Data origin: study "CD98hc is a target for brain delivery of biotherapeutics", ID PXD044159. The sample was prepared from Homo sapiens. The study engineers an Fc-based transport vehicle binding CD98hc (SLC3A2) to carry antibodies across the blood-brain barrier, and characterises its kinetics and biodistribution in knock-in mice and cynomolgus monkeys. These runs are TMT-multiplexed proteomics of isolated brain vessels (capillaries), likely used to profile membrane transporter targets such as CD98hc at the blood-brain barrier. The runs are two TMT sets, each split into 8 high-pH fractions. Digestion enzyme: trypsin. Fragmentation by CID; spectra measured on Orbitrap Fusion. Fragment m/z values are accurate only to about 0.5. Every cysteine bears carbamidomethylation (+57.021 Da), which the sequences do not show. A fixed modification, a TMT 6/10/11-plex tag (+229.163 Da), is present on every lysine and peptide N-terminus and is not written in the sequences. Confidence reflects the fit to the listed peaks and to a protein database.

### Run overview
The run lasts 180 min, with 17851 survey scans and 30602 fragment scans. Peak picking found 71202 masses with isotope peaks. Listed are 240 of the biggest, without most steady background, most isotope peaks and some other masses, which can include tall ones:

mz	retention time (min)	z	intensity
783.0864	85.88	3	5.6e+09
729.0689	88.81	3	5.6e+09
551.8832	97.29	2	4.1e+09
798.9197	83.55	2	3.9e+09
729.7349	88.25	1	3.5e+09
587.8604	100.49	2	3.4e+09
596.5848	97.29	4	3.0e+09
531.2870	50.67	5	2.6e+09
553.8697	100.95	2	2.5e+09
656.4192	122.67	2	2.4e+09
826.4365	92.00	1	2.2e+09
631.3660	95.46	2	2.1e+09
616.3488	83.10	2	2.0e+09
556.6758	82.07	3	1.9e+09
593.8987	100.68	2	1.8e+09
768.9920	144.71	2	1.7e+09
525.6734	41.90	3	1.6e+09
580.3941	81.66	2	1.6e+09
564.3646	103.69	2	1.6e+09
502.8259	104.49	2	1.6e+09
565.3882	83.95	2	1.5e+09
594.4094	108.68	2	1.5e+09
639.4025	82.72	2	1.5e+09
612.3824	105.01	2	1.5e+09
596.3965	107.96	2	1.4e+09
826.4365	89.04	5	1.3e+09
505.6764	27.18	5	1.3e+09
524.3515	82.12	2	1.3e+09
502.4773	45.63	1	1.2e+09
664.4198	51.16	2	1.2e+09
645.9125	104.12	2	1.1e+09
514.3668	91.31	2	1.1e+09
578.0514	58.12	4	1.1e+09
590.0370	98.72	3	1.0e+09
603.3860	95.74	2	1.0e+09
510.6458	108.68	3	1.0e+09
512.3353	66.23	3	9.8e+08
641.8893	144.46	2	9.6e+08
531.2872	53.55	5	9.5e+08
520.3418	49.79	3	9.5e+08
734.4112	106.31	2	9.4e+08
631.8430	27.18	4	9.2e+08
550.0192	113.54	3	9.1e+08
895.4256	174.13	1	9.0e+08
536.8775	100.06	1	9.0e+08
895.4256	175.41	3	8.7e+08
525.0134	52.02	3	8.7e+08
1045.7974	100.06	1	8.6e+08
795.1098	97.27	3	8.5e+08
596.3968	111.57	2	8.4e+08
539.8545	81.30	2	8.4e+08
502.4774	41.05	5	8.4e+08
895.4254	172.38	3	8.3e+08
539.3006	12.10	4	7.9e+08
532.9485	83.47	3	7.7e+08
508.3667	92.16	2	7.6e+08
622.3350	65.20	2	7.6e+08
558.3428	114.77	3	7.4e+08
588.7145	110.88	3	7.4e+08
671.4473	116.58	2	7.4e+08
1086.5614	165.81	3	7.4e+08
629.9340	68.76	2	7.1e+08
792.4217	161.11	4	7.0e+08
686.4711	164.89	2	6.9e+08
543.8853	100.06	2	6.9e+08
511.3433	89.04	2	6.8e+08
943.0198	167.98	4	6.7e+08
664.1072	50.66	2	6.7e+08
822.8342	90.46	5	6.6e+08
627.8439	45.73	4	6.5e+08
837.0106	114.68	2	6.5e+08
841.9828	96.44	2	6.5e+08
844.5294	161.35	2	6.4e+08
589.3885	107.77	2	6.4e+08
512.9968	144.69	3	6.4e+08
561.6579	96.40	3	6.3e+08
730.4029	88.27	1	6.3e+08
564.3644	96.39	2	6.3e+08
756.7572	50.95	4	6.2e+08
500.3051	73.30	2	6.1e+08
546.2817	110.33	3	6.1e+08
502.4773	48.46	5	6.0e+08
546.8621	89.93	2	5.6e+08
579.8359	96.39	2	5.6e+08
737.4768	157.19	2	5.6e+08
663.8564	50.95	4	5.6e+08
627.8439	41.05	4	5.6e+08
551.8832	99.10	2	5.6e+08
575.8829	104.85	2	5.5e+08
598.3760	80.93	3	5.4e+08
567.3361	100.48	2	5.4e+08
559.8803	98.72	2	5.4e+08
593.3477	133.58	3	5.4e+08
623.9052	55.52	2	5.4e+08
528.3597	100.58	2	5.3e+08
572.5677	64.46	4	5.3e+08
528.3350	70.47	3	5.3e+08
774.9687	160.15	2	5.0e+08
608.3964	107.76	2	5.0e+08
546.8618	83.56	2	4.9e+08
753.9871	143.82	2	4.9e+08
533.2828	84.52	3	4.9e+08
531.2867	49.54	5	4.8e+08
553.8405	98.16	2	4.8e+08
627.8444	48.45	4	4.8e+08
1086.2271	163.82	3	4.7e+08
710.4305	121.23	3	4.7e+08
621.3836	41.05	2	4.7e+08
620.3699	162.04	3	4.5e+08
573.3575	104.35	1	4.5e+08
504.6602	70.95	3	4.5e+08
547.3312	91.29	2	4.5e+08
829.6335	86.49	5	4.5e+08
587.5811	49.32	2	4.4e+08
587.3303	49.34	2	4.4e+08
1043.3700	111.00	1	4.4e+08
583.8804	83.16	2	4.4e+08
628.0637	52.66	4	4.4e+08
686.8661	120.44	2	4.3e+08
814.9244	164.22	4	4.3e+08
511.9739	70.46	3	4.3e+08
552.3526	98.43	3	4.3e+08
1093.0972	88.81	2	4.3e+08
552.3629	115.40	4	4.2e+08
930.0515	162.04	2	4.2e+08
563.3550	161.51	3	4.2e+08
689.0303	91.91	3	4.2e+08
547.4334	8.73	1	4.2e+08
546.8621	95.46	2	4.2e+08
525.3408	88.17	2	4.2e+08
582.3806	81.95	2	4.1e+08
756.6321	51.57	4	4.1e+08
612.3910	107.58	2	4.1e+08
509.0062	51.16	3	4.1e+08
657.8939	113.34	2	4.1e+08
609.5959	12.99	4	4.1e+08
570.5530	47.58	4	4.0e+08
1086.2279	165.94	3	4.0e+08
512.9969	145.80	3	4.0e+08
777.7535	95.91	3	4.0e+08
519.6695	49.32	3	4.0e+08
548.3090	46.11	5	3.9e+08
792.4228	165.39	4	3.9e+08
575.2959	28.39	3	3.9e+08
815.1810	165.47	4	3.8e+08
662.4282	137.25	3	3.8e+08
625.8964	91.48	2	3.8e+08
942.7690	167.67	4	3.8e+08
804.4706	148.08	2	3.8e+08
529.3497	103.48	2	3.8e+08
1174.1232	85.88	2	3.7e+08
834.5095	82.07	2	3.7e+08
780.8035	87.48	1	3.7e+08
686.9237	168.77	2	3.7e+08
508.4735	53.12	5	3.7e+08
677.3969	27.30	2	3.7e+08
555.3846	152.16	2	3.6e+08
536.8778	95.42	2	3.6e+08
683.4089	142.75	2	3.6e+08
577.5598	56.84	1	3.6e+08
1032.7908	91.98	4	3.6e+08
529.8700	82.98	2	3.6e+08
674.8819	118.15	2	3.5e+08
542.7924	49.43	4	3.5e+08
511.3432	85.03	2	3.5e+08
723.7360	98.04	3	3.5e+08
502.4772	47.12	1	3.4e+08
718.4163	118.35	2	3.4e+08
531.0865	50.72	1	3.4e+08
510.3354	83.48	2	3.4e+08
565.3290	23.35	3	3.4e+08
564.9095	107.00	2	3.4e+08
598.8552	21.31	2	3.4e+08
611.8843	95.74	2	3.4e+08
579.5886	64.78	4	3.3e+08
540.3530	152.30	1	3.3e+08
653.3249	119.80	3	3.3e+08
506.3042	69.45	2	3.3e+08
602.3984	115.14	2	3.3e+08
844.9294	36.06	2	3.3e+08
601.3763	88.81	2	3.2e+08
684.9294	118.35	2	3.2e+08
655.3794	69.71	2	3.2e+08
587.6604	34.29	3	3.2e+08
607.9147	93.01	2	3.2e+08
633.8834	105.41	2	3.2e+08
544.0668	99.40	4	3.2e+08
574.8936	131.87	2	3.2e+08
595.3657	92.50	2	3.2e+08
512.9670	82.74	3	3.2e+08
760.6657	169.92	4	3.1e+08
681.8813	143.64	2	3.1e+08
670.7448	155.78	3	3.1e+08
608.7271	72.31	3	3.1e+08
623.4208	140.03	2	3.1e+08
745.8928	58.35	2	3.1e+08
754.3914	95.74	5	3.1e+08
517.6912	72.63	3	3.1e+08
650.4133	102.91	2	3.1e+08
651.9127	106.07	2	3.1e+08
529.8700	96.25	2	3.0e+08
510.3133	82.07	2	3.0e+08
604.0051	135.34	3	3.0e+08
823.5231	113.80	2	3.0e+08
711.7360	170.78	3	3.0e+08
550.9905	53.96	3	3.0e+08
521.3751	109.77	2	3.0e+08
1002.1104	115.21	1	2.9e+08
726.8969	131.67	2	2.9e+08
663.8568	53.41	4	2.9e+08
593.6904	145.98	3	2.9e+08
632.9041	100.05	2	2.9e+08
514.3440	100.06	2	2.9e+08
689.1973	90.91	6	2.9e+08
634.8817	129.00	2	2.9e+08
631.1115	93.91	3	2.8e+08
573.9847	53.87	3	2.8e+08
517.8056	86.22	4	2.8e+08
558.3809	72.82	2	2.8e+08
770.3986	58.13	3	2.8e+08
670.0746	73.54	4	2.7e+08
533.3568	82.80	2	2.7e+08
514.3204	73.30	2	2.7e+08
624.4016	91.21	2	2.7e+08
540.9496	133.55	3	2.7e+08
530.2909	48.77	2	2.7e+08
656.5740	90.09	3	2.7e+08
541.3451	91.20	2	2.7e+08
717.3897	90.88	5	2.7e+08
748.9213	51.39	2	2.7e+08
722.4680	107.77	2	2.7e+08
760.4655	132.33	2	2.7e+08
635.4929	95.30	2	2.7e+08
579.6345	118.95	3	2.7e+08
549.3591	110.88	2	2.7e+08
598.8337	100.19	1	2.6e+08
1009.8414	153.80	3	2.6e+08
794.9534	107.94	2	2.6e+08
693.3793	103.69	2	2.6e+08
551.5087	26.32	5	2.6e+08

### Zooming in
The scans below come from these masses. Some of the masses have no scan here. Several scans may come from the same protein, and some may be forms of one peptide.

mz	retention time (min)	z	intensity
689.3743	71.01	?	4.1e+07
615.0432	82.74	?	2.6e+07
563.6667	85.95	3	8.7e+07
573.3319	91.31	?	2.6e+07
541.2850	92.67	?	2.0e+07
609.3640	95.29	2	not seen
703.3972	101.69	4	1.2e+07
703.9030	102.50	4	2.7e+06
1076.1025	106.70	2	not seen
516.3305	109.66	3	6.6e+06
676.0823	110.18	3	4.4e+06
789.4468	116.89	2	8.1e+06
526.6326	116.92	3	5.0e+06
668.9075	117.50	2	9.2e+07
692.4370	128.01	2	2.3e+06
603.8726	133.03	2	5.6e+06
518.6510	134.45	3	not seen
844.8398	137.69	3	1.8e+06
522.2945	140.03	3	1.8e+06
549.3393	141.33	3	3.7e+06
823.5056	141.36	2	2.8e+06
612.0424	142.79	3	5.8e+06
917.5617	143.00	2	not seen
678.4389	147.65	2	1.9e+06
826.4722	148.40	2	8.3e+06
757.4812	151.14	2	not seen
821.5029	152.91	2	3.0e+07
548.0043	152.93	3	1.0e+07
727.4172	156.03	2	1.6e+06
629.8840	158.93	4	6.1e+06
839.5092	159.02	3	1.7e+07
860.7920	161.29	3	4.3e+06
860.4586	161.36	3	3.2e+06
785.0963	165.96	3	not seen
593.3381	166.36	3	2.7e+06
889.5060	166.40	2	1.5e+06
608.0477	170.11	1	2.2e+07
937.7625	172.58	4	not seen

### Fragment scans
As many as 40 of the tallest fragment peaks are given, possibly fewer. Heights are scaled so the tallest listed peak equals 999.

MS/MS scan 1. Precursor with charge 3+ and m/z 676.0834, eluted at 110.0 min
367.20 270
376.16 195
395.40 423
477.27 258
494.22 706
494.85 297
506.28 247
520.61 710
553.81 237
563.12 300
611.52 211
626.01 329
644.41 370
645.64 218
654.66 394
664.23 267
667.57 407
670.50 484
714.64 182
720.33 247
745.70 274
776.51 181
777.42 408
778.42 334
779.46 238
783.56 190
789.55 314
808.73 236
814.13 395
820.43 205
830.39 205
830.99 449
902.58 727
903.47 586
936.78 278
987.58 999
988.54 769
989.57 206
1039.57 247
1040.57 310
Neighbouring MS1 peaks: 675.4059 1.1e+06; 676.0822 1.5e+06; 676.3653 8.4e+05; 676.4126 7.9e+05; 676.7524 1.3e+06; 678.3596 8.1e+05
What it could be:
* HPVLLLHPLGGWTK (confidence 0.99)
From: Bifunctional 3'-phosphoadenosine 5'-phosphosulfate synthase 2 (PAPSS2, O95340)
Fragment ions: 367.20 (b1), 376.16 (y1), 395.40 (b5^2), 477.27 (y2), 494.22 (y7^2), 520.61 (b7^2), 553.81 (y8-H2O^2), 563.12 (y8^2), 720.33 (y4), 777.42 (y5), 789.55 (b5), 830.99 (y13^2), 902.58 (b6), 987.58 (y7), 988.54 (y7 M+1), 1039.57 (b7)

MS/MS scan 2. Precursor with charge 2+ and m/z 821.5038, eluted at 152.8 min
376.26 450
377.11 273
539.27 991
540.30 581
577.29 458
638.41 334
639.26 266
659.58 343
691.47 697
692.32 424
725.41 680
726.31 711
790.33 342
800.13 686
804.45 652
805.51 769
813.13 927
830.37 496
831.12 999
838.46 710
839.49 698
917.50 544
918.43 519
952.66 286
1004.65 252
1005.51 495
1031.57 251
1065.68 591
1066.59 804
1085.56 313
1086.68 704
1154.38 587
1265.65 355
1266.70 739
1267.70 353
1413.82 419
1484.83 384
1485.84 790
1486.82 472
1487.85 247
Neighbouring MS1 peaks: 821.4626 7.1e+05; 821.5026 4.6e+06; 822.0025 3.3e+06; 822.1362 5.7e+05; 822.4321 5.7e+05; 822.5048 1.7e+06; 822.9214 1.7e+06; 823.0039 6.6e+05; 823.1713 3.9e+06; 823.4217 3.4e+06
What it could be:
* FTVNIISVYK (confidence 0.99)
From: Netrin-1 (NTN1, O95631)
Fragment ions: 376.26 (y1), 539.27 (y2), 577.29 (b3), 638.41 (y3), 691.47 (b4), 725.41 (y4), 804.45 (b5), 838.46 (y5), 917.50 (b6), 1004.65 (b7), 1065.68 (y7), 1265.65 (y9), 1266.70 (b9), 1267.70 (b9 M+1)

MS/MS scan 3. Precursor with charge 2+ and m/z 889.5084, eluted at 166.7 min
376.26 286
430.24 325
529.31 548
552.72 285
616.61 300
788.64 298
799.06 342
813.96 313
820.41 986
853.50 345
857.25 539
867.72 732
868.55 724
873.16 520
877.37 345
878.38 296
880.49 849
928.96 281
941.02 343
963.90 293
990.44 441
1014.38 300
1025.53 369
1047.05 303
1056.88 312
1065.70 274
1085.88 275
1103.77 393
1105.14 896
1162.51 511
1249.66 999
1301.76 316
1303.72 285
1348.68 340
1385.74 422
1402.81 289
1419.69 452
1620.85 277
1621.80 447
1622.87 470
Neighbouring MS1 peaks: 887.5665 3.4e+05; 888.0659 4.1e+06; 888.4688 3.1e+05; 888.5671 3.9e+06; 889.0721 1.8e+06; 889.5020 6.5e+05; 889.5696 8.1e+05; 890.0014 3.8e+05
What it could be:
* EAVSNFLTALSLQR (confidence 0.99)
From: PEX5-related protein (PEX5L, Q8IYB4)
Fragment ions: 430.24 (b2), 529.31 (b3), 877.37 (b6), 880.49 (precursor-H2O^2), 990.44 (b7), 1162.51 (y10 or b9), 1249.66 (y11), 1348.68 (y12), 1402.81 (y13-NH3), 1419.69 (y13)

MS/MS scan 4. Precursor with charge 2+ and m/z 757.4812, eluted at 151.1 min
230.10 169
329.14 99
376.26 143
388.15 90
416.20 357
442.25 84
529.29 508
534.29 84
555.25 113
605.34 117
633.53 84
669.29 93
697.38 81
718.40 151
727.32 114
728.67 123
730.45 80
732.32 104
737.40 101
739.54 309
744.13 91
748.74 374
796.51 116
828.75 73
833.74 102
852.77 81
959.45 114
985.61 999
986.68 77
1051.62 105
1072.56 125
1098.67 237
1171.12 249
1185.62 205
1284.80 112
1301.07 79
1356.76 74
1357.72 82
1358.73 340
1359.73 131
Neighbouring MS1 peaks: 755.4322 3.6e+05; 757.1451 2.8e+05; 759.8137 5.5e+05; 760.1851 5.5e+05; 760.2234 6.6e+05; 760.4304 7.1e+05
What it could be:
* WLPAVIAASK (confidence 0.99)
From: Ubiquitin-like modifier-activating enzyme ATG7 (ATG7, O95352)
Fragment ions: 376.26 (y1), 388.15 (a1), 416.20 (b1), 529.29 (b2), 534.29 (y3), 605.34 (y4), 669.29 (a4), 697.38 (b4), 718.40 (y5), 748.74 (precursor-H2O^2), 796.51 (b5), 985.61 (y8), 986.68 (y8 M+1), 1051.62 (b8), 1098.67 (y9)

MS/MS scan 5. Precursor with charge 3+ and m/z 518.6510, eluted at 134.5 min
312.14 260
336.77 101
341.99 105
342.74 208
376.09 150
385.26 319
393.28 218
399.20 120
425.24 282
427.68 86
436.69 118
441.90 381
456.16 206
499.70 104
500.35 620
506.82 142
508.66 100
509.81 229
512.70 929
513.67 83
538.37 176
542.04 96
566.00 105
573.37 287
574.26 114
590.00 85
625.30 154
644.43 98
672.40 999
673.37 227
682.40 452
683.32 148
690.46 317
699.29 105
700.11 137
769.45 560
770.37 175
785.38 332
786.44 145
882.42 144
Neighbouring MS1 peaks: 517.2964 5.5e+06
What it could be:
* VMIVLSGSLLHR (confidence 0.99)
From: Carbohydrate sulfotransferase 12 (CHST12, Q9NRB3)
Fragment ions: 312.14 (y2), 341.99 (y6^2), 385.26 (y7^2), 425.24 (y3), 436.69 (b6^2), 441.90 (y8^2), 512.70 (precursor-H2O^3), 538.37 (y4), 573.37 (b3), 574.26 (b3 M+1), 625.30 (y5), 644.43 (a4), 672.40 (b4), 673.37 (b4 M+1), 682.40 (y6), 683.32 (y6 M+1), 690.46 (b11^2), 769.45 (y7), 770.37 (y7 M+1), 785.38 (b5), 786.44 (b5 M+1), 882.42 (y8)

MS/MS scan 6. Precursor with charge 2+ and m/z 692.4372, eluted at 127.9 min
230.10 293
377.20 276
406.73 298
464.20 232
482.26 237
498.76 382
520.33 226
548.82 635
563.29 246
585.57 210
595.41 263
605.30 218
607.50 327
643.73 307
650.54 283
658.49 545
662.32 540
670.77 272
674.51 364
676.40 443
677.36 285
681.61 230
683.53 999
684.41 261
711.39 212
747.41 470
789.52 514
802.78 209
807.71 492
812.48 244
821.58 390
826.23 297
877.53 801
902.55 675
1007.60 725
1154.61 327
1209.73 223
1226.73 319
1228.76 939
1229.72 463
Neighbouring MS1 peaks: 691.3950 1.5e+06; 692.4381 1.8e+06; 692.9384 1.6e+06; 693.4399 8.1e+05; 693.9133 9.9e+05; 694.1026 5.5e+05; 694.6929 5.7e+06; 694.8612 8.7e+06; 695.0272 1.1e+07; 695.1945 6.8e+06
What it could be:
* FSVLLLHGIR (confidence 0.99)
From: Putative protein-lysine deacylase ABHD14B (ABHD14B, Q96IU4)
Fragment ions: 377.20 (b1), 464.20 (b2), 482.26 (y4), 520.33 (b7^2), 548.82 (b8^2), 563.29 (b3), 595.41 (y5), 605.30 (b9^2), 658.49 (b4-H2O), 676.40 (b4), 683.53 (precursor-H2O^2), 789.52 (b5), 821.58 (y7), 902.55 (b6), 1007.60 (y9), 1209.73 (b9)

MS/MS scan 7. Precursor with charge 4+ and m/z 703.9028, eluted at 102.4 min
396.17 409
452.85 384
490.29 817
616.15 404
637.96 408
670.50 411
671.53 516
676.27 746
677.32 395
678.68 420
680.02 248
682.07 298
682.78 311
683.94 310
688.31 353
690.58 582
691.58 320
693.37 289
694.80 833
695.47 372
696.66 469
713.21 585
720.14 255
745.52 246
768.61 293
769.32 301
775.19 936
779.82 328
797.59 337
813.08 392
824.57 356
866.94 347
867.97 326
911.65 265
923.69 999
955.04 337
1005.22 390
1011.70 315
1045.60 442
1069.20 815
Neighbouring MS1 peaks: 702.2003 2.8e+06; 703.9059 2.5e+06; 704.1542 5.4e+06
What it could be:
* TPHLILSSSSQRPVIYQWNK (confidence 0.99)
From: Leucine-rich glioma-inactivated protein 1 (LGI1, O95970)
Fragment ions: 452.85 (b6^2), 490.29 (y2), 676.27 (y3), 677.32 (y3 M+1), 682.07 (b11-H2O^2), 824.57 (y11^2), 866.94 (b14^2), 911.65 (y13^2), 923.69 (b15^2), 955.04 (y14^2), 1005.22 (b16^2), 1011.70 (y15^2), 1069.20 (b17^2)

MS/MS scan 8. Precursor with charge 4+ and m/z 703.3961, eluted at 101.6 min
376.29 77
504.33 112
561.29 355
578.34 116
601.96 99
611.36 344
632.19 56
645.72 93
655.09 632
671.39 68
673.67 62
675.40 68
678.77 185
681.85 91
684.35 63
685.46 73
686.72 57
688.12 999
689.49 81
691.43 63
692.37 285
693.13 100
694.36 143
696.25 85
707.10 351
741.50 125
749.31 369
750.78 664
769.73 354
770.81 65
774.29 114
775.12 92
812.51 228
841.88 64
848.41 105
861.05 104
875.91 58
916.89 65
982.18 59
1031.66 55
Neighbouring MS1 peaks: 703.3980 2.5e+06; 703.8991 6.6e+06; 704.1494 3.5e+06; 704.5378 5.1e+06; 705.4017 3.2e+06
What it could be:
* AVFPSIVGRPRHQ(deam)GVMVGMGQK (confidence 0.60)
* AVFPSIVGRPRHQGVMVGMGQK with an M+1 precursor (confidence 0.05)
* anything else (confidence 0.35)
From: Actin, cytoplasmic 2 (ACTG1, P63261) (or a close relative), if the peptide is right
Fragment ions under the best match: 376.29 (y1), 504.33 (y2), 561.29 (y3), 611.36 (b15^3), 655.09 (b16^3), 675.40 (y4-NH3), 688.12 (b17^3), 692.37 (y4), 694.36 (y17^3), 707.10 (b18^3), 749.31 (y5), 750.78 (b19^3), 769.73 (b20^3), 774.29 (b12^2), 812.51 (b21^3), 848.41 (y6), 982.18 (b16^2)

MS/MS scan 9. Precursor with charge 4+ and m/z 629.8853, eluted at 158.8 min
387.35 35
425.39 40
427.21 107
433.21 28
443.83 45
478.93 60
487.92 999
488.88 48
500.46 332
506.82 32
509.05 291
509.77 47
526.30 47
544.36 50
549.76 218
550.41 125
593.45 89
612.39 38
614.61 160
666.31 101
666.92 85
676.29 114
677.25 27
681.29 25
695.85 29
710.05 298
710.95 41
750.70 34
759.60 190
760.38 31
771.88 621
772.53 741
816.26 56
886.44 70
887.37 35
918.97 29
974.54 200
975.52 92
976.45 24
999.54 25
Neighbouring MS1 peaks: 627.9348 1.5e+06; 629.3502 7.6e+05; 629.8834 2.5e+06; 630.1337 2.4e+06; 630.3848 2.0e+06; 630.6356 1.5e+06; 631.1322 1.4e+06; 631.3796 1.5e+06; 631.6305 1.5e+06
What it could be:
* DMTVPILVSKPPVFTGK (confidence 0.99)
From: Lipoamide acyltransferase component of branched-chain alpha-keto acid dehydrogenase complex, mitochondrial (DBT, P11182)
Fragment ions: 433.21 (y2), 487.92 (y7^2), 500.46 (b7^2), 549.76 (b8^2), 593.45 (b9^2), 614.61 (y13^3), 666.31 (y8^2), 676.29 (b4), 677.25 (b4 M+1), 710.05 (y9^2), 759.60 (y10^2), 771.88 (b10^2), 816.26 (y11^2), 886.44 (b6), 887.37 (b6 M+1), 974.54 (y7), 975.52 (y7 M+1), 999.54 (b7)

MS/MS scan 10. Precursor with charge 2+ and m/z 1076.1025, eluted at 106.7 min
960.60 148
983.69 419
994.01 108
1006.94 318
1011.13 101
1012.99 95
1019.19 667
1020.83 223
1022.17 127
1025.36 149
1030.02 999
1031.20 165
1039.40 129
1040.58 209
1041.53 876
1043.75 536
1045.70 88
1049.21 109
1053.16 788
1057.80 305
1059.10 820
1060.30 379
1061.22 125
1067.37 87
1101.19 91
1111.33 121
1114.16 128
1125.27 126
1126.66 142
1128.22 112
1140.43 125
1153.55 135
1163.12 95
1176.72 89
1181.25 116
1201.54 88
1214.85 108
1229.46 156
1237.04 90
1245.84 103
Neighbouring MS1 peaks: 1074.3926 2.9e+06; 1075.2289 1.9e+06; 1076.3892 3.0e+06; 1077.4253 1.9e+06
What it could be: no reliable match

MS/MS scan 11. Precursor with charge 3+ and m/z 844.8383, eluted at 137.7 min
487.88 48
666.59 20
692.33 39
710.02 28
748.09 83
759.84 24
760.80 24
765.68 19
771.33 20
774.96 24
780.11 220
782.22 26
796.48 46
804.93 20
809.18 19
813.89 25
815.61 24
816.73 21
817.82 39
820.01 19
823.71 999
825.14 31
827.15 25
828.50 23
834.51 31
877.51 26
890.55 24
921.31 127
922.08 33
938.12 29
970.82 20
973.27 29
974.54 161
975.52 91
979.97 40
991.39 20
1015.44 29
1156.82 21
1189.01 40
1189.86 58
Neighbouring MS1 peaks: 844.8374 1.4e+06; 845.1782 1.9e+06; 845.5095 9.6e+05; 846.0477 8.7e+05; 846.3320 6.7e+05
Relative to scan 9, the neutral mass is about 15.98 Da heavier. Recurring here: that scan's y7, y7^2, y8^2 and y9^2. Shifted by that mass, divided by the ion's charge: that scan's b4 to 692.33, b7 to 1015.44, b10^2 to 780.11.
What it could be:
* DM(ox)TVPILVSKPPVFTGK (confidence 0.99)
From: Lipoamide acyltransferase component of branched-chain alpha-keto acid dehydrogenase complex, mitochondrial (DBT, P11182)
Fragment ions: 487.88 (y7^2), 666.59 (y8^2), 692.33 (b4), 710.02 (y9^2), 780.11 (b10^2), 828.50 (b11^2), 877.51 (y6), 921.31 (y13^2), 974.54 (y7), 975.52 (y7 M+1), 1015.44 (b7)

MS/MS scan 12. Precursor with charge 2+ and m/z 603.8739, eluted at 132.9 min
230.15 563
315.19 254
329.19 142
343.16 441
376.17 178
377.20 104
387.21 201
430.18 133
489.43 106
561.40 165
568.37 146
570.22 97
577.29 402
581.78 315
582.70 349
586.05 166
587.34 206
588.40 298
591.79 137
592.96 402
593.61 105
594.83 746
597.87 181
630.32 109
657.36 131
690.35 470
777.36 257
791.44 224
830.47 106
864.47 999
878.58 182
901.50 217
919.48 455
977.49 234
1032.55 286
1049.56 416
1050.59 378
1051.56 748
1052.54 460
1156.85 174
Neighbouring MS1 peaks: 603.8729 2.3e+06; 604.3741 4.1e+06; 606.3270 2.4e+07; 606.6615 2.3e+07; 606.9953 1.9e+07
What it could be:
* LSFLTQLR (confidence 0.99)
From: WD repeat and FYVE domain-containing protein 3 (WDFY3, Q8IZQ1)
Fragment ions: 315.19 (a1), 343.16 (b1), 430.18 (b2), 577.29 (b3), 594.83 (precursor-H2O^2), 630.32 (y5), 690.35 (b4), 777.36 (y6), 791.44 (b5), 864.47 (y7), 901.50 (b6-H2O), 919.48 (b6), 1032.55 (b7)

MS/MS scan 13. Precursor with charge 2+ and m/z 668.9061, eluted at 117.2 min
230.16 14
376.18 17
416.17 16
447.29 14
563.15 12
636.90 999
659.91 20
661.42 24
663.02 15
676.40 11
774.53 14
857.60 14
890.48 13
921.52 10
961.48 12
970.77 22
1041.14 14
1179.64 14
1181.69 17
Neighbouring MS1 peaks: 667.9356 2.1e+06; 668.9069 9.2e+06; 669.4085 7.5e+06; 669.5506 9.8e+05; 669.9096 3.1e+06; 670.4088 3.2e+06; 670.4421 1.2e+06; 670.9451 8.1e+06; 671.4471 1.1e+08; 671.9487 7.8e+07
What it could be:
* WM(ox)LTLAK (confidence 0.90)
From: 2',3'-cyclic-nucleotide 3'-phosphodiesterase (CNP, P09543)
Fragment ions: 416.17 (b1), 447.29 (y2), 659.91 (precursor-H2O^2), 661.42 (y4), 890.48 (b5), 961.48 (b6)

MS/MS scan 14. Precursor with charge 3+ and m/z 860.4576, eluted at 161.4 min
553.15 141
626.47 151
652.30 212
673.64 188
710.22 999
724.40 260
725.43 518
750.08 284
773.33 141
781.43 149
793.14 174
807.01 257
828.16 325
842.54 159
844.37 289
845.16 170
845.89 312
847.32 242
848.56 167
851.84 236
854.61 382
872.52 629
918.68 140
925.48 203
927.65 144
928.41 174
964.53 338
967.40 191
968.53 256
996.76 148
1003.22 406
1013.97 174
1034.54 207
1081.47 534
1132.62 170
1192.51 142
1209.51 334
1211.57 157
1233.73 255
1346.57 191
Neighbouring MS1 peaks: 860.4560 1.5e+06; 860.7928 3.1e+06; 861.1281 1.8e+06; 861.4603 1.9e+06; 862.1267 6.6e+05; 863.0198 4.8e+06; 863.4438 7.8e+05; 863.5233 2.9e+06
What it could be:
* LGLLVFPYTHQNWEVQYSR (confidence 0.99)
From: Protein YIF1A (YIF1A, O95070)
Fragment ions: 553.15 (y4), 626.47 (b4), 652.30 (y5), 673.64 (y10^2), 724.40 (y11^2), 725.43 (b5), 750.08 (b11^2), 781.43 (y6), 807.01 (b12^2), 872.52 (b6), 928.41 (y14^2), 964.53 (b14^2), 967.40 (y7), 968.53 (y15-H2O^2), 1013.97 (b15^2), 1081.47 (y8), 1132.62 (b8), 1192.51 (y9-NH3), 1209.51 (y9), 1233.73 (b9), 1346.57 (y10)

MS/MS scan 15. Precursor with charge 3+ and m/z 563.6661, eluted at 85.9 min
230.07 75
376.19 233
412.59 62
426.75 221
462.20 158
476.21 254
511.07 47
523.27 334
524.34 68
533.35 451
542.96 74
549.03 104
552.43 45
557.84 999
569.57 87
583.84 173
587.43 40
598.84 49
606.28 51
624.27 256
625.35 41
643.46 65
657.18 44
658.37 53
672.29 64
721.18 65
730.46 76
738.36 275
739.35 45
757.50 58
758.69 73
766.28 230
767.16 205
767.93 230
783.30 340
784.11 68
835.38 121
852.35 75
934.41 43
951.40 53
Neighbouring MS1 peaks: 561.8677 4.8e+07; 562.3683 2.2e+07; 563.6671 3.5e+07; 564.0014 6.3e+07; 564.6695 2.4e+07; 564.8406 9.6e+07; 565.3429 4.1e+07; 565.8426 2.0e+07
What it could be:
* RVGFYVNTFK (confidence 0.99)
From: Amphiphysin (AMPH, P49418)
Fragment ions: 376.19 (y1), 426.75 (b5^2), 476.21 (b6^2), 523.27 (y2), 533.35 (b7^2), 557.84 (precursor-H2O^3), 583.84 (b8^2), 606.28 (y3-H2O), 624.27 (y3), 625.35 (y3 M+1), 672.29 (b4-NH3), 738.36 (y4), 739.35 (y4 M+1), 835.38 (b5-NH3), 852.35 (b5), 951.40 (b6)

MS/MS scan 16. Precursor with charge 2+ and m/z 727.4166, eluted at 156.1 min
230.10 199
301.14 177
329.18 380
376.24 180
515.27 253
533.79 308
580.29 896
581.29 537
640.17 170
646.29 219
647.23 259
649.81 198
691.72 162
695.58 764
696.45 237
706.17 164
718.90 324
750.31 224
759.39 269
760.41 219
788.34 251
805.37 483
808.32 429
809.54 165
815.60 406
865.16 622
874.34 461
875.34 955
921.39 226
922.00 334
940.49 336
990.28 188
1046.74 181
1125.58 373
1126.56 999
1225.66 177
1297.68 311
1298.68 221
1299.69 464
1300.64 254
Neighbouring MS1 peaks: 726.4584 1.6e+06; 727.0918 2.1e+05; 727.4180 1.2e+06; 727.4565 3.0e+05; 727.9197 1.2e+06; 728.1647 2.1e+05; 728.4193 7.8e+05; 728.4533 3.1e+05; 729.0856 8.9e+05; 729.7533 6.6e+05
What it could be:
* VWMIDFGK (confidence 0.99)
From: Inositol-trisphosphate 3-kinase B (ITPKB, P27987) (or a close relative)
Fragment ions: 301.14 (a1), 329.18 (b1), 376.24 (y1), 515.27 (b2), 580.29 (y3), 646.29 (b3), 759.39 (b4), 808.32 (y5), 874.34 (b5), 921.39 (y6-H2O), 1125.58 (y7)

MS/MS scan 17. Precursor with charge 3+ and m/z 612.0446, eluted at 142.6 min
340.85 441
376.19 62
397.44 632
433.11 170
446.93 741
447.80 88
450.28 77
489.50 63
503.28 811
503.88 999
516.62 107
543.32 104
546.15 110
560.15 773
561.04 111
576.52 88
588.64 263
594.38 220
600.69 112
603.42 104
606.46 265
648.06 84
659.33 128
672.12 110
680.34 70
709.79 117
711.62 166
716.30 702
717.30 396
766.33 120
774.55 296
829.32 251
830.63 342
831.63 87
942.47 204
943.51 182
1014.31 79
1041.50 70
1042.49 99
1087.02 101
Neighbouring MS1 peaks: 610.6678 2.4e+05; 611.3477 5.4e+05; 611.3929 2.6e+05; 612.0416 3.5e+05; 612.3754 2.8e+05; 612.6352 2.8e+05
What it could be:
* SLLHLVLLGNQIER (confidence 0.99)
From: Extracellular matrix protein 2 (ECM2, O94769)
Fragment ions: 340.85 (b4^2), 397.44 (b5^2), 446.93 (b6^2), 503.28 (b7^2), 543.32 (b3), 560.15 (b8^2), 588.64 (b9^2), 659.33 (y5), 680.34 (b4), 709.79 (b11^2), 716.30 (y6), 717.30 (y6 M+1), 766.33 (b12^2), 829.32 (y7), 830.63 (b13^2), 942.47 (y8), 1041.50 (y9)

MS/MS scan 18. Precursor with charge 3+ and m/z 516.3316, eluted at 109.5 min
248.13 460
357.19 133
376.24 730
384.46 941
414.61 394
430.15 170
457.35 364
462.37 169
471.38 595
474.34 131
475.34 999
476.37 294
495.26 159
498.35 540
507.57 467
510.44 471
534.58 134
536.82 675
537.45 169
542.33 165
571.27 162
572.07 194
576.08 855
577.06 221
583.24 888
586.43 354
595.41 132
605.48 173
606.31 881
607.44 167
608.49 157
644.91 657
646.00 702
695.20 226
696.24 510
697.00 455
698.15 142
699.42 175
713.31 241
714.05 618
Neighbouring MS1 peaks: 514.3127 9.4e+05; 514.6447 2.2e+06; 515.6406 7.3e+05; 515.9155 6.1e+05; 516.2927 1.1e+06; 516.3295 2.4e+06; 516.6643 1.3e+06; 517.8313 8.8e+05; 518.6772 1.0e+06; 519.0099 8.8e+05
What it could be:
* REILSLMVK (confidence 0.95)
From: TNF receptor-associated factor 6 (TRAF6, Q9Y4K3)
Fragment ions: 376.24 (y1), 414.61 (b5^2), 457.35 (y2-H2O), 462.37 (b6-H2O^2), 471.38 (b6^2), 475.34 (y2), 476.37 (y2 M+1), 510.44 (precursor-H2O^3), 536.82 (b7^2), 586.43 (b8^2), 606.31 (y3), 607.44 (y3 M+1)

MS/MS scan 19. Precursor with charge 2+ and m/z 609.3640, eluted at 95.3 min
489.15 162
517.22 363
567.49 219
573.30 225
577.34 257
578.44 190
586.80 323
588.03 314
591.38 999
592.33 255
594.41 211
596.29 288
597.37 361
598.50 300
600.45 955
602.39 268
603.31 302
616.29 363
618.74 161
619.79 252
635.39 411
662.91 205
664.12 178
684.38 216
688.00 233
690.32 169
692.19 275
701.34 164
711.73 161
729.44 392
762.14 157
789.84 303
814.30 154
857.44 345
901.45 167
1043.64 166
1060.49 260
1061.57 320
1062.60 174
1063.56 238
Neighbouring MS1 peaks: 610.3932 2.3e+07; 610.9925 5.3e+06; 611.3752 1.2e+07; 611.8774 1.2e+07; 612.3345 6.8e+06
What it could be:
* SSLVIQWR (confidence 0.99)
From: Netrin-1 (NTN1, O95631)
Fragment ions: 489.15 (y3), 517.22 (b3), 600.45 (precursor-H2O^2), 602.39 (y4), 616.29 (b4), 701.34 (y5), 729.44 (b5), 814.30 (y6), 857.44 (b6), 901.45 (y7), 1043.64 (b7)

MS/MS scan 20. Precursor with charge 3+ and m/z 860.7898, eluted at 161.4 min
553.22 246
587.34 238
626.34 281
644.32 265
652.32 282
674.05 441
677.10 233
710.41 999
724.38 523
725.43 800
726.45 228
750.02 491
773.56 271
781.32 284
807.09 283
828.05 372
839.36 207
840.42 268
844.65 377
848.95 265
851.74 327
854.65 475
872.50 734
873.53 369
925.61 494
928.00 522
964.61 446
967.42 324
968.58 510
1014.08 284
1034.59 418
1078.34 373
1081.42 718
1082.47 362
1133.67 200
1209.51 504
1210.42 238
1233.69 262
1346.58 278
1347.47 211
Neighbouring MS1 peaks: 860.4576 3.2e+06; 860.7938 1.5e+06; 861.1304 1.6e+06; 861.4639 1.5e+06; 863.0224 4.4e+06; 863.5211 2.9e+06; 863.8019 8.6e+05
What it could be:
* LGLLVFPYTHQNWEVQYSR with an M+1 precursor (confidence 0.90)
From: Protein YIF1A (YIF1A, O95070)
Fragment ions: 553.22 (y4), 626.34 (b4), 652.32 (y5), 674.05 (y10^2), 677.10 (b10-H2O^2), 724.38 (y11^2), 725.43 (b5), 726.45 (b5 M+1), 750.02 (b11^2), 781.32 (y6), 807.09 (b12^2), 872.50 (b6), 873.53 (b6 M+1), 928.00 (y14^2), 964.61 (b14^2), 967.42 (y7), 1014.08 (b15^2), 1078.34 (b16^2), 1081.42 (y8), 1082.47 (y8 M+1), 1209.51 (y9), 1210.42 (y9 M+1), 1233.69 (b9), 1346.58 (y10), 1347.47 (y10 M+1)

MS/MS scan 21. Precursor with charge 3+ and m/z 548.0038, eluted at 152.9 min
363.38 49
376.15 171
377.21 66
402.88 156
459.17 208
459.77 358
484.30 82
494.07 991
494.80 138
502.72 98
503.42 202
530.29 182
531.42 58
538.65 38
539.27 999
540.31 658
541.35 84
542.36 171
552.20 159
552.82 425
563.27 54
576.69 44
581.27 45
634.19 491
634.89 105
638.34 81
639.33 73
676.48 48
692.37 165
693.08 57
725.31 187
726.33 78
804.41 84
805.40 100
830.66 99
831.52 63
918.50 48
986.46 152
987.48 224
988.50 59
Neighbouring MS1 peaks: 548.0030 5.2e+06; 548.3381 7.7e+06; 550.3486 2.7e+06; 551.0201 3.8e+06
Same neutral mass as scan 2, at another charge and at about the same time. Shared peaks include scan 2's b5, y1, y2, y3 and y4.
What it could be:
* FTVNIISVYK (confidence 0.99)
From: Netrin-1 (NTN1, O95631)
Fragment ions: 363.38 (y4^2), 376.15 (y1), 402.88 (b5^2), 459.77 (b6^2), 494.07 (b7-H2O^2), 502.72 (b7^2), 539.27 (y2), 552.82 (b8^2), 634.19 (b9^2), 638.34 (y3), 725.31 (y4), 726.33 (y4 M+1), 804.41 (b5), 986.46 (b7-H2O)

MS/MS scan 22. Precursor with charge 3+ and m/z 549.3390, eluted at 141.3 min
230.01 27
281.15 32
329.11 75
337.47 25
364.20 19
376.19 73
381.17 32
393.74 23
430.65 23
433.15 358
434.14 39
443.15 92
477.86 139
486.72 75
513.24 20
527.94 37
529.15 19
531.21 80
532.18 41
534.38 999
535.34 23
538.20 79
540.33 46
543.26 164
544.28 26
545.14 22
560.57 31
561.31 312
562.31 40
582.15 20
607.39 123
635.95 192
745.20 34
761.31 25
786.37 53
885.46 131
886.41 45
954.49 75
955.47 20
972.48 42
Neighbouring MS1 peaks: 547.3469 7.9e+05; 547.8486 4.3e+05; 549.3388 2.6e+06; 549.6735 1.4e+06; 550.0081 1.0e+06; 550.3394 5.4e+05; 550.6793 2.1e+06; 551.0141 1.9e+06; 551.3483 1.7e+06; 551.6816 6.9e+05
What it could be:
* LSVWAVSLQGK (confidence 0.99)
From: Tectonin beta-propeller repeat-containing protein 1 (TECPR1, Q7Z6L1)
Fragment ions: 281.15 (y3^2), 376.19 (y1), 381.17 (y5^2), 393.74 (b5^2), 430.65 (y6^2), 433.15 (y2), 434.14 (y2 M+1), 443.15 (b6^2), 477.86 (b7-H2O^2), 486.72 (b7^2), 534.38 (b8-H2O^2), 561.31 (y3), 562.31 (y3 M+1), 607.39 (b9^2), 635.95 (b10^2), 761.31 (y5), 786.37 (b5), 885.46 (b6), 886.41 (b6 M+1), 954.49 (b7-H2O), 955.47 (b7-H2O M+1), 972.48 (b7)

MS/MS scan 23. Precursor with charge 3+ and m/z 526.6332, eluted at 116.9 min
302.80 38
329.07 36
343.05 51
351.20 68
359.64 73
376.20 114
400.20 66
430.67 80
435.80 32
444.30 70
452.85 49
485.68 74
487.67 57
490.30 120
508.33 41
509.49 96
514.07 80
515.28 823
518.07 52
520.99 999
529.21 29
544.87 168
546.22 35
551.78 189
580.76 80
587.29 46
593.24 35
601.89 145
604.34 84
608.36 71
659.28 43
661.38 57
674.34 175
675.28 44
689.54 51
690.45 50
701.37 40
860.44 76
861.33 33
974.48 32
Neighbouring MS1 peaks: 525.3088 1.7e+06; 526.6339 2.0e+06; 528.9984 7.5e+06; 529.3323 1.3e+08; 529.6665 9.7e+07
What it could be:
* LPSFWNNNK (confidence 0.99)
From: Carboxypeptidase M (CPM, P14384)
Fragment ions: 359.64 (y4^2), 376.20 (y1), 430.67 (b5^2), 452.85 (y5^2), 487.67 (b6^2), 490.30 (y2), 520.99 (precursor-H2O^3), 544.87 (b7^2), 587.29 (y3-NH3), 601.89 (b8^2), 604.34 (y3), 674.34 (b4), 675.28 (b4 M+1), 701.37 (y4-NH3), 860.44 (b5), 861.33 (b5 M+1), 974.48 (b6)

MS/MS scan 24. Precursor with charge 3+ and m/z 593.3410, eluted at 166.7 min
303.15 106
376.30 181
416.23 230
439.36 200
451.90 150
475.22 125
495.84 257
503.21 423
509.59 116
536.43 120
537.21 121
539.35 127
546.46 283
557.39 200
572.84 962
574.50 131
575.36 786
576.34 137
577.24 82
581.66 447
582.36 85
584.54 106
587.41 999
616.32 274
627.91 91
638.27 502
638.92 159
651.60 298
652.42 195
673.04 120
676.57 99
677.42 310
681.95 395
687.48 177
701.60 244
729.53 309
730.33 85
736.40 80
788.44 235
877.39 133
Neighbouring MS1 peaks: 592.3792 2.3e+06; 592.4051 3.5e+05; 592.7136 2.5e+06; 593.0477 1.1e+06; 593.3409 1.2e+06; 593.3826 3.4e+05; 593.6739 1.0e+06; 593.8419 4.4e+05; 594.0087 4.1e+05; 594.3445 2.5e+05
What it could be:
* EAVSNFLTALSLQR (confidence 0.99)
From: PEX5-related protein (PEX5L, Q8IYB4)
Fragment ions: 303.15 (y2), 416.23 (y3), 495.84 (b7^2), 503.21 (y4), 546.46 (b8^2), 572.84 (b9-H2O^2 or y10-H2O^2), 581.66 (y10^2 or b9^2), 587.41 (precursor-H2O^3), 616.32 (y5 or b4), 638.27 (b10^2), 673.04 (b11-H2O^2), 681.95 (b11^2), 687.48 (y6), 729.53 (b12-H2O^2), 788.44 (y7), 877.39 (b6)

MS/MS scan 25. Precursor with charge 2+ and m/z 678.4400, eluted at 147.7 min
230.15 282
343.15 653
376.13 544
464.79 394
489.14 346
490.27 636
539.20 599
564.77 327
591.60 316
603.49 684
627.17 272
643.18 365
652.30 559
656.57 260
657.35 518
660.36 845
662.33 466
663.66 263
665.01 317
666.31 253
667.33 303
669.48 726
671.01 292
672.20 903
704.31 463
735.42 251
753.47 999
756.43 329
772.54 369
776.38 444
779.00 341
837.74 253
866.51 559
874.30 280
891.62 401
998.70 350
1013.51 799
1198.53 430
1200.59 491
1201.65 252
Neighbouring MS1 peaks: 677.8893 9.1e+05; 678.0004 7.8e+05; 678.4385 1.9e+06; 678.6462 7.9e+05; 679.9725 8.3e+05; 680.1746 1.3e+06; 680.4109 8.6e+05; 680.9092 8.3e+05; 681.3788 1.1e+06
What it could be:
* LFITIYK (confidence 0.99)
From: Zinc finger FYVE domain-containing protein 16 (ZFYVE16, Q7Z3T8)
Fragment ions: 343.15 (b1), 376.13 (y1), 490.27 (b2), 539.20 (y2), 652.30 (y3), 669.48 (precursor-H2O^2), 704.31 (b4), 735.42 (y4-H2O), 753.47 (y4), 866.51 (y5), 1013.51 (y6)

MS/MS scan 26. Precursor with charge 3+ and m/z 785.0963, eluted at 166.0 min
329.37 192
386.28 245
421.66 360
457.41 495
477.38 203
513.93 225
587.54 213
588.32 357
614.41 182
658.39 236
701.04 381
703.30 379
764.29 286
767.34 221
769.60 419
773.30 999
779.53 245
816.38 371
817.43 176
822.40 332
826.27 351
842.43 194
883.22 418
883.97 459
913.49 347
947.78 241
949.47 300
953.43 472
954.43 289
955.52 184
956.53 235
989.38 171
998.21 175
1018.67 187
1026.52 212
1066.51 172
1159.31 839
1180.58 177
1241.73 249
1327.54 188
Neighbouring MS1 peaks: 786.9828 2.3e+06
What it could be:
* AAQSALAAIFNLHLDQTPSR (confidence 0.99)
From: Double-stranded RNA-specific editase 1 (ADARB1, P78563)
Fragment ions: 386.28 (b6^2), 457.41 (b8^2), 477.38 (y8^2), 513.93 (b9^2), 587.54 (b10^2), 588.32 (y5), 658.39 (b5), 701.04 (b12^2), 703.30 (y6), 769.60 (b13^2), 816.38 (y7), 817.43 (y7 M+1), 826.27 (b14^2), 842.43 (b7), 883.97 (y16^2 or b15^2), 913.49 (b8), 947.78 (b16^2), 953.43 (y8), 954.43 (y8 M+1), 998.21 (b17^2), 1026.52 (b9), 1066.51 (y9), 1180.58 (y10), 1327.54 (y11)

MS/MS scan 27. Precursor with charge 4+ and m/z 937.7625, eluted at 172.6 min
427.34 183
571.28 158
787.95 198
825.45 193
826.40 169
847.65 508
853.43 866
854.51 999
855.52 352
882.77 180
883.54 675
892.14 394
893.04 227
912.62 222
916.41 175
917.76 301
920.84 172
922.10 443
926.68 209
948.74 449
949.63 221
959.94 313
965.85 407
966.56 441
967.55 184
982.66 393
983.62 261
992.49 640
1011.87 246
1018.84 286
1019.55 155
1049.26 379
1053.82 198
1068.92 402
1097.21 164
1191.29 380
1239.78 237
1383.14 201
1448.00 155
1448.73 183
What it could be:
* AQAALQAVSAVQSGSLALSGGPSNEGTVLPGQSPVLR with an M+1 precursor (confidence 0.85)
* anything else (confidence 0.15)
From: Polypyrimidine tract-binding protein 3 (PTBP3, O95758)
Fragment ions: 427.34 (y8^2), 571.28 (y5 or b4), 853.43 (y8), 854.51 (y17^2), 883.54 (b7), 892.14 (b17^2), 926.68 (y19^2), 948.74 (b18^2), 966.56 (y9), 967.55 (y9 M+1), 982.66 (b8), 983.62 (b8 M+1), 992.49 (b19^2), 1011.87 (b20-H2O^2), 1018.84 (y21^2), 1049.26 (b21^2), 1239.78 (b11), 1383.14 (y29^2), 1448.00 (b29^2), 1448.73 (y14-H2O)

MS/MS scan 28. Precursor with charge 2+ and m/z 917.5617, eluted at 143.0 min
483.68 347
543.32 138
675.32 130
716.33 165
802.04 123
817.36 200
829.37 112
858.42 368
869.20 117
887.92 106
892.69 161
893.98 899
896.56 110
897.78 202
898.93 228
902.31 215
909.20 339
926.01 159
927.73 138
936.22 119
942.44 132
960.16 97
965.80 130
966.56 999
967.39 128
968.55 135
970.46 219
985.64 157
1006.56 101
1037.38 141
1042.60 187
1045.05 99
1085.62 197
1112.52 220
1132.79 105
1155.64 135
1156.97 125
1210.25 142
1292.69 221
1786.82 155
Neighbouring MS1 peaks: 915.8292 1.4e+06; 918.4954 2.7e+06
Same neutral mass as scan 17, at another charge and at about the same time. The peaks in common include scan 17's b3, y6, y7 and y8.
What it could be:
* SLLHLVLLGNQIER (confidence 0.90)
From: Extracellular matrix protein 2 (ECM2, O94769)
Fragment ions: 543.32 (b3), 716.33 (y6), 829.37 (y7), 892.69 (b6), 942.44 (y8)

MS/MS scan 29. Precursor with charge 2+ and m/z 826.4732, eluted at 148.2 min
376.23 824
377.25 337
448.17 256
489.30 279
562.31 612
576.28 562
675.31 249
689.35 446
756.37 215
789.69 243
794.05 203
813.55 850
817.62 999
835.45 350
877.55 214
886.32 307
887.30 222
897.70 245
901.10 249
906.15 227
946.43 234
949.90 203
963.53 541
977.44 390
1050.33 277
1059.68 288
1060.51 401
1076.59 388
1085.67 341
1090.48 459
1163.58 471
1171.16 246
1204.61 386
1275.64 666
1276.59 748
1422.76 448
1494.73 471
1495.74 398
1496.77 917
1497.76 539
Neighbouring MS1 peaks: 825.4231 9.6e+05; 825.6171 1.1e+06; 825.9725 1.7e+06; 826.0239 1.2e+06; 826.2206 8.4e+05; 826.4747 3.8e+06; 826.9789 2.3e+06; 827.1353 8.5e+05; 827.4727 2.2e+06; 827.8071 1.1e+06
What it could be:
* FAQLQCLWK (confidence 0.99)
From: Solute carrier family 66 member 3 (SLC66A3, Q8N755)
Fragment ions: 376.23 (y1), 448.17 (b2), 562.31 (y2), 576.28 (b3), 675.31 (y3), 689.35 (b4), 817.62 (precursor-H2O^2), 835.45 (y4), 946.43 (y5-NH3), 963.53 (y5), 977.44 (b6), 1076.59 (y6), 1090.48 (b7), 1204.61 (y7), 1275.64 (y8), 1276.59 (b8)

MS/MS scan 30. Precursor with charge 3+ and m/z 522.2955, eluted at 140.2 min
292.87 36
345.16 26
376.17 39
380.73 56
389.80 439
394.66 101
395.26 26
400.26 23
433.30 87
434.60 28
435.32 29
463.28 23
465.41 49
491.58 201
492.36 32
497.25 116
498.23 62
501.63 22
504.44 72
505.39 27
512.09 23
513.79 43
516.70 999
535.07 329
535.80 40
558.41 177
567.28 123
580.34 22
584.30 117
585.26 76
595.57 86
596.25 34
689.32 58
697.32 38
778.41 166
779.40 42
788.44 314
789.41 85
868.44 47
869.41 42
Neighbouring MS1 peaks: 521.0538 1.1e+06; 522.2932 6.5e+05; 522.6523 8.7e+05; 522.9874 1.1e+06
What it could be:
* FSLSFGLSPPQR (confidence 0.90)
From: UPF0450 protein C17orf58 (C17orf58, Q2M2W7)
Fragment ions: 400.26 (y3), 491.58 (b7^2), 497.25 (y4), 516.70 (precursor-H2O^3), 535.07 (b8^2), 567.28 (y5-NH3), 584.30 (y5), 697.32 (y6), 868.44 (b6)

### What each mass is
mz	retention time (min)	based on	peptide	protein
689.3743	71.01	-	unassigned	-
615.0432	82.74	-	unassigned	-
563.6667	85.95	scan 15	RVGFYVNTFK	AMPH
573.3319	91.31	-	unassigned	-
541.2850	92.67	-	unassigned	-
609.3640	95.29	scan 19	SSLVIQWR	NTN1
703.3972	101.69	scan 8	AVFPSIVGRPRHQ(deam)GVMVGMGQK (uncertain)	ACTG1 (or a close relative), if the peptide is right
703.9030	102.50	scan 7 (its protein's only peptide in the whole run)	TPHLILSSSSQRPVIYQWNK	LGI1 (rests on one peptide)
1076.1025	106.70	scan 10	unassigned	-
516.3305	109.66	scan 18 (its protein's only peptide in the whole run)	REILSLMVK	TRAF6 (rests on one peptide)
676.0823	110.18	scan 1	HPVLLLHPLGGWTK	PAPSS2
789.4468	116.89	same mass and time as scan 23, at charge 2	LPSFWNNNK	CPM
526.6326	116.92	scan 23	LPSFWNNNK	CPM
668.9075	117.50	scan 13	WM(ox)LTLAK	CNP
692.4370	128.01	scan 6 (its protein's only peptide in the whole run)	FSVLLLHGIR	ABHD14B (rests on one peptide)
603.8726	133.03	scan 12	LSFLTQLR	WDFY3
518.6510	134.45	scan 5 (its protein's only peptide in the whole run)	VMIVLSGSLLHR	CHST12 (rests on one peptide)
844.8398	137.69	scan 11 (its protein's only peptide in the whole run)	DM(ox)TVPILVSKPPVFTGK	DBT (rests on one peptide)
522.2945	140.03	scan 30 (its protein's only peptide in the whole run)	FSLSFGLSPPQR	C17orf58 (rests on one peptide)
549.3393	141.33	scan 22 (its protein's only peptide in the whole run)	LSVWAVSLQGK	TECPR1 (rests on one peptide)
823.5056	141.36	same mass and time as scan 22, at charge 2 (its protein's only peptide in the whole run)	LSVWAVSLQGK	TECPR1 (rests on one peptide)
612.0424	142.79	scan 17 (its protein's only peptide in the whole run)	SLLHLVLLGNQIER	ECM2 (rests on one peptide)
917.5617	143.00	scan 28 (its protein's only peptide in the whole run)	SLLHLVLLGNQIER	ECM2 (rests on one peptide)
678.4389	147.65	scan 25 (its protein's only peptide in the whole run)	LFITIYK	ZFYVE16 (rests on one peptide)
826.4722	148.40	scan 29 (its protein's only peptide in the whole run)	FAQLQCLWK	SLC66A3 (rests on one peptide)
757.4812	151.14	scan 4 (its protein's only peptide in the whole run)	WLPAVIAASK	ATG7 (rests on one peptide)
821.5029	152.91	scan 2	FTVNIISVYK	NTN1
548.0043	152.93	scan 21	FTVNIISVYK	NTN1
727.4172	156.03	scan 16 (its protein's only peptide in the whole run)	VWMIDFGK	ITPKB (or a close relative) (rests on one peptide)
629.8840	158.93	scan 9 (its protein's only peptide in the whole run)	DMTVPILVSKPPVFTGK	DBT (rests on one peptide)
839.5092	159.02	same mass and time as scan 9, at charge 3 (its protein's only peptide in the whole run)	DMTVPILVSKPPVFTGK	DBT (rests on one peptide)
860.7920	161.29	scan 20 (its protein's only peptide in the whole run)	LGLLVFPYTHQNWEVQYSR with an M+1 precursor	YIF1A (rests on one peptide)
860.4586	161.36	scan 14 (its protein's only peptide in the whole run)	LGLLVFPYTHQNWEVQYSR	YIF1A (rests on one peptide)
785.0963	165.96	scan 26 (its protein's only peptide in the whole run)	AAQSALAAIFNLHLDQTPSR	ADARB1 (rests on one peptide)
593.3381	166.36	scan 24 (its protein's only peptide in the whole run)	EAVSNFLTALSLQR	PEX5L (rests on one peptide)
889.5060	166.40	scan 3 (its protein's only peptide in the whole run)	EAVSNFLTALSLQR	PEX5L (rests on one peptide)
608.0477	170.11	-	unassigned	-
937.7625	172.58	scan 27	AQAALQAVSAVQSGSLALSGGPSNEGTVLPGQSPVLR with an M+1 precursor	PTBP3

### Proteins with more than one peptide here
- Scans 2, 19 and 21: 2 peptides of Netrin-1 (NTN1, O95631). These scans cover residues 513-522 and 575-582 of its 604 residues.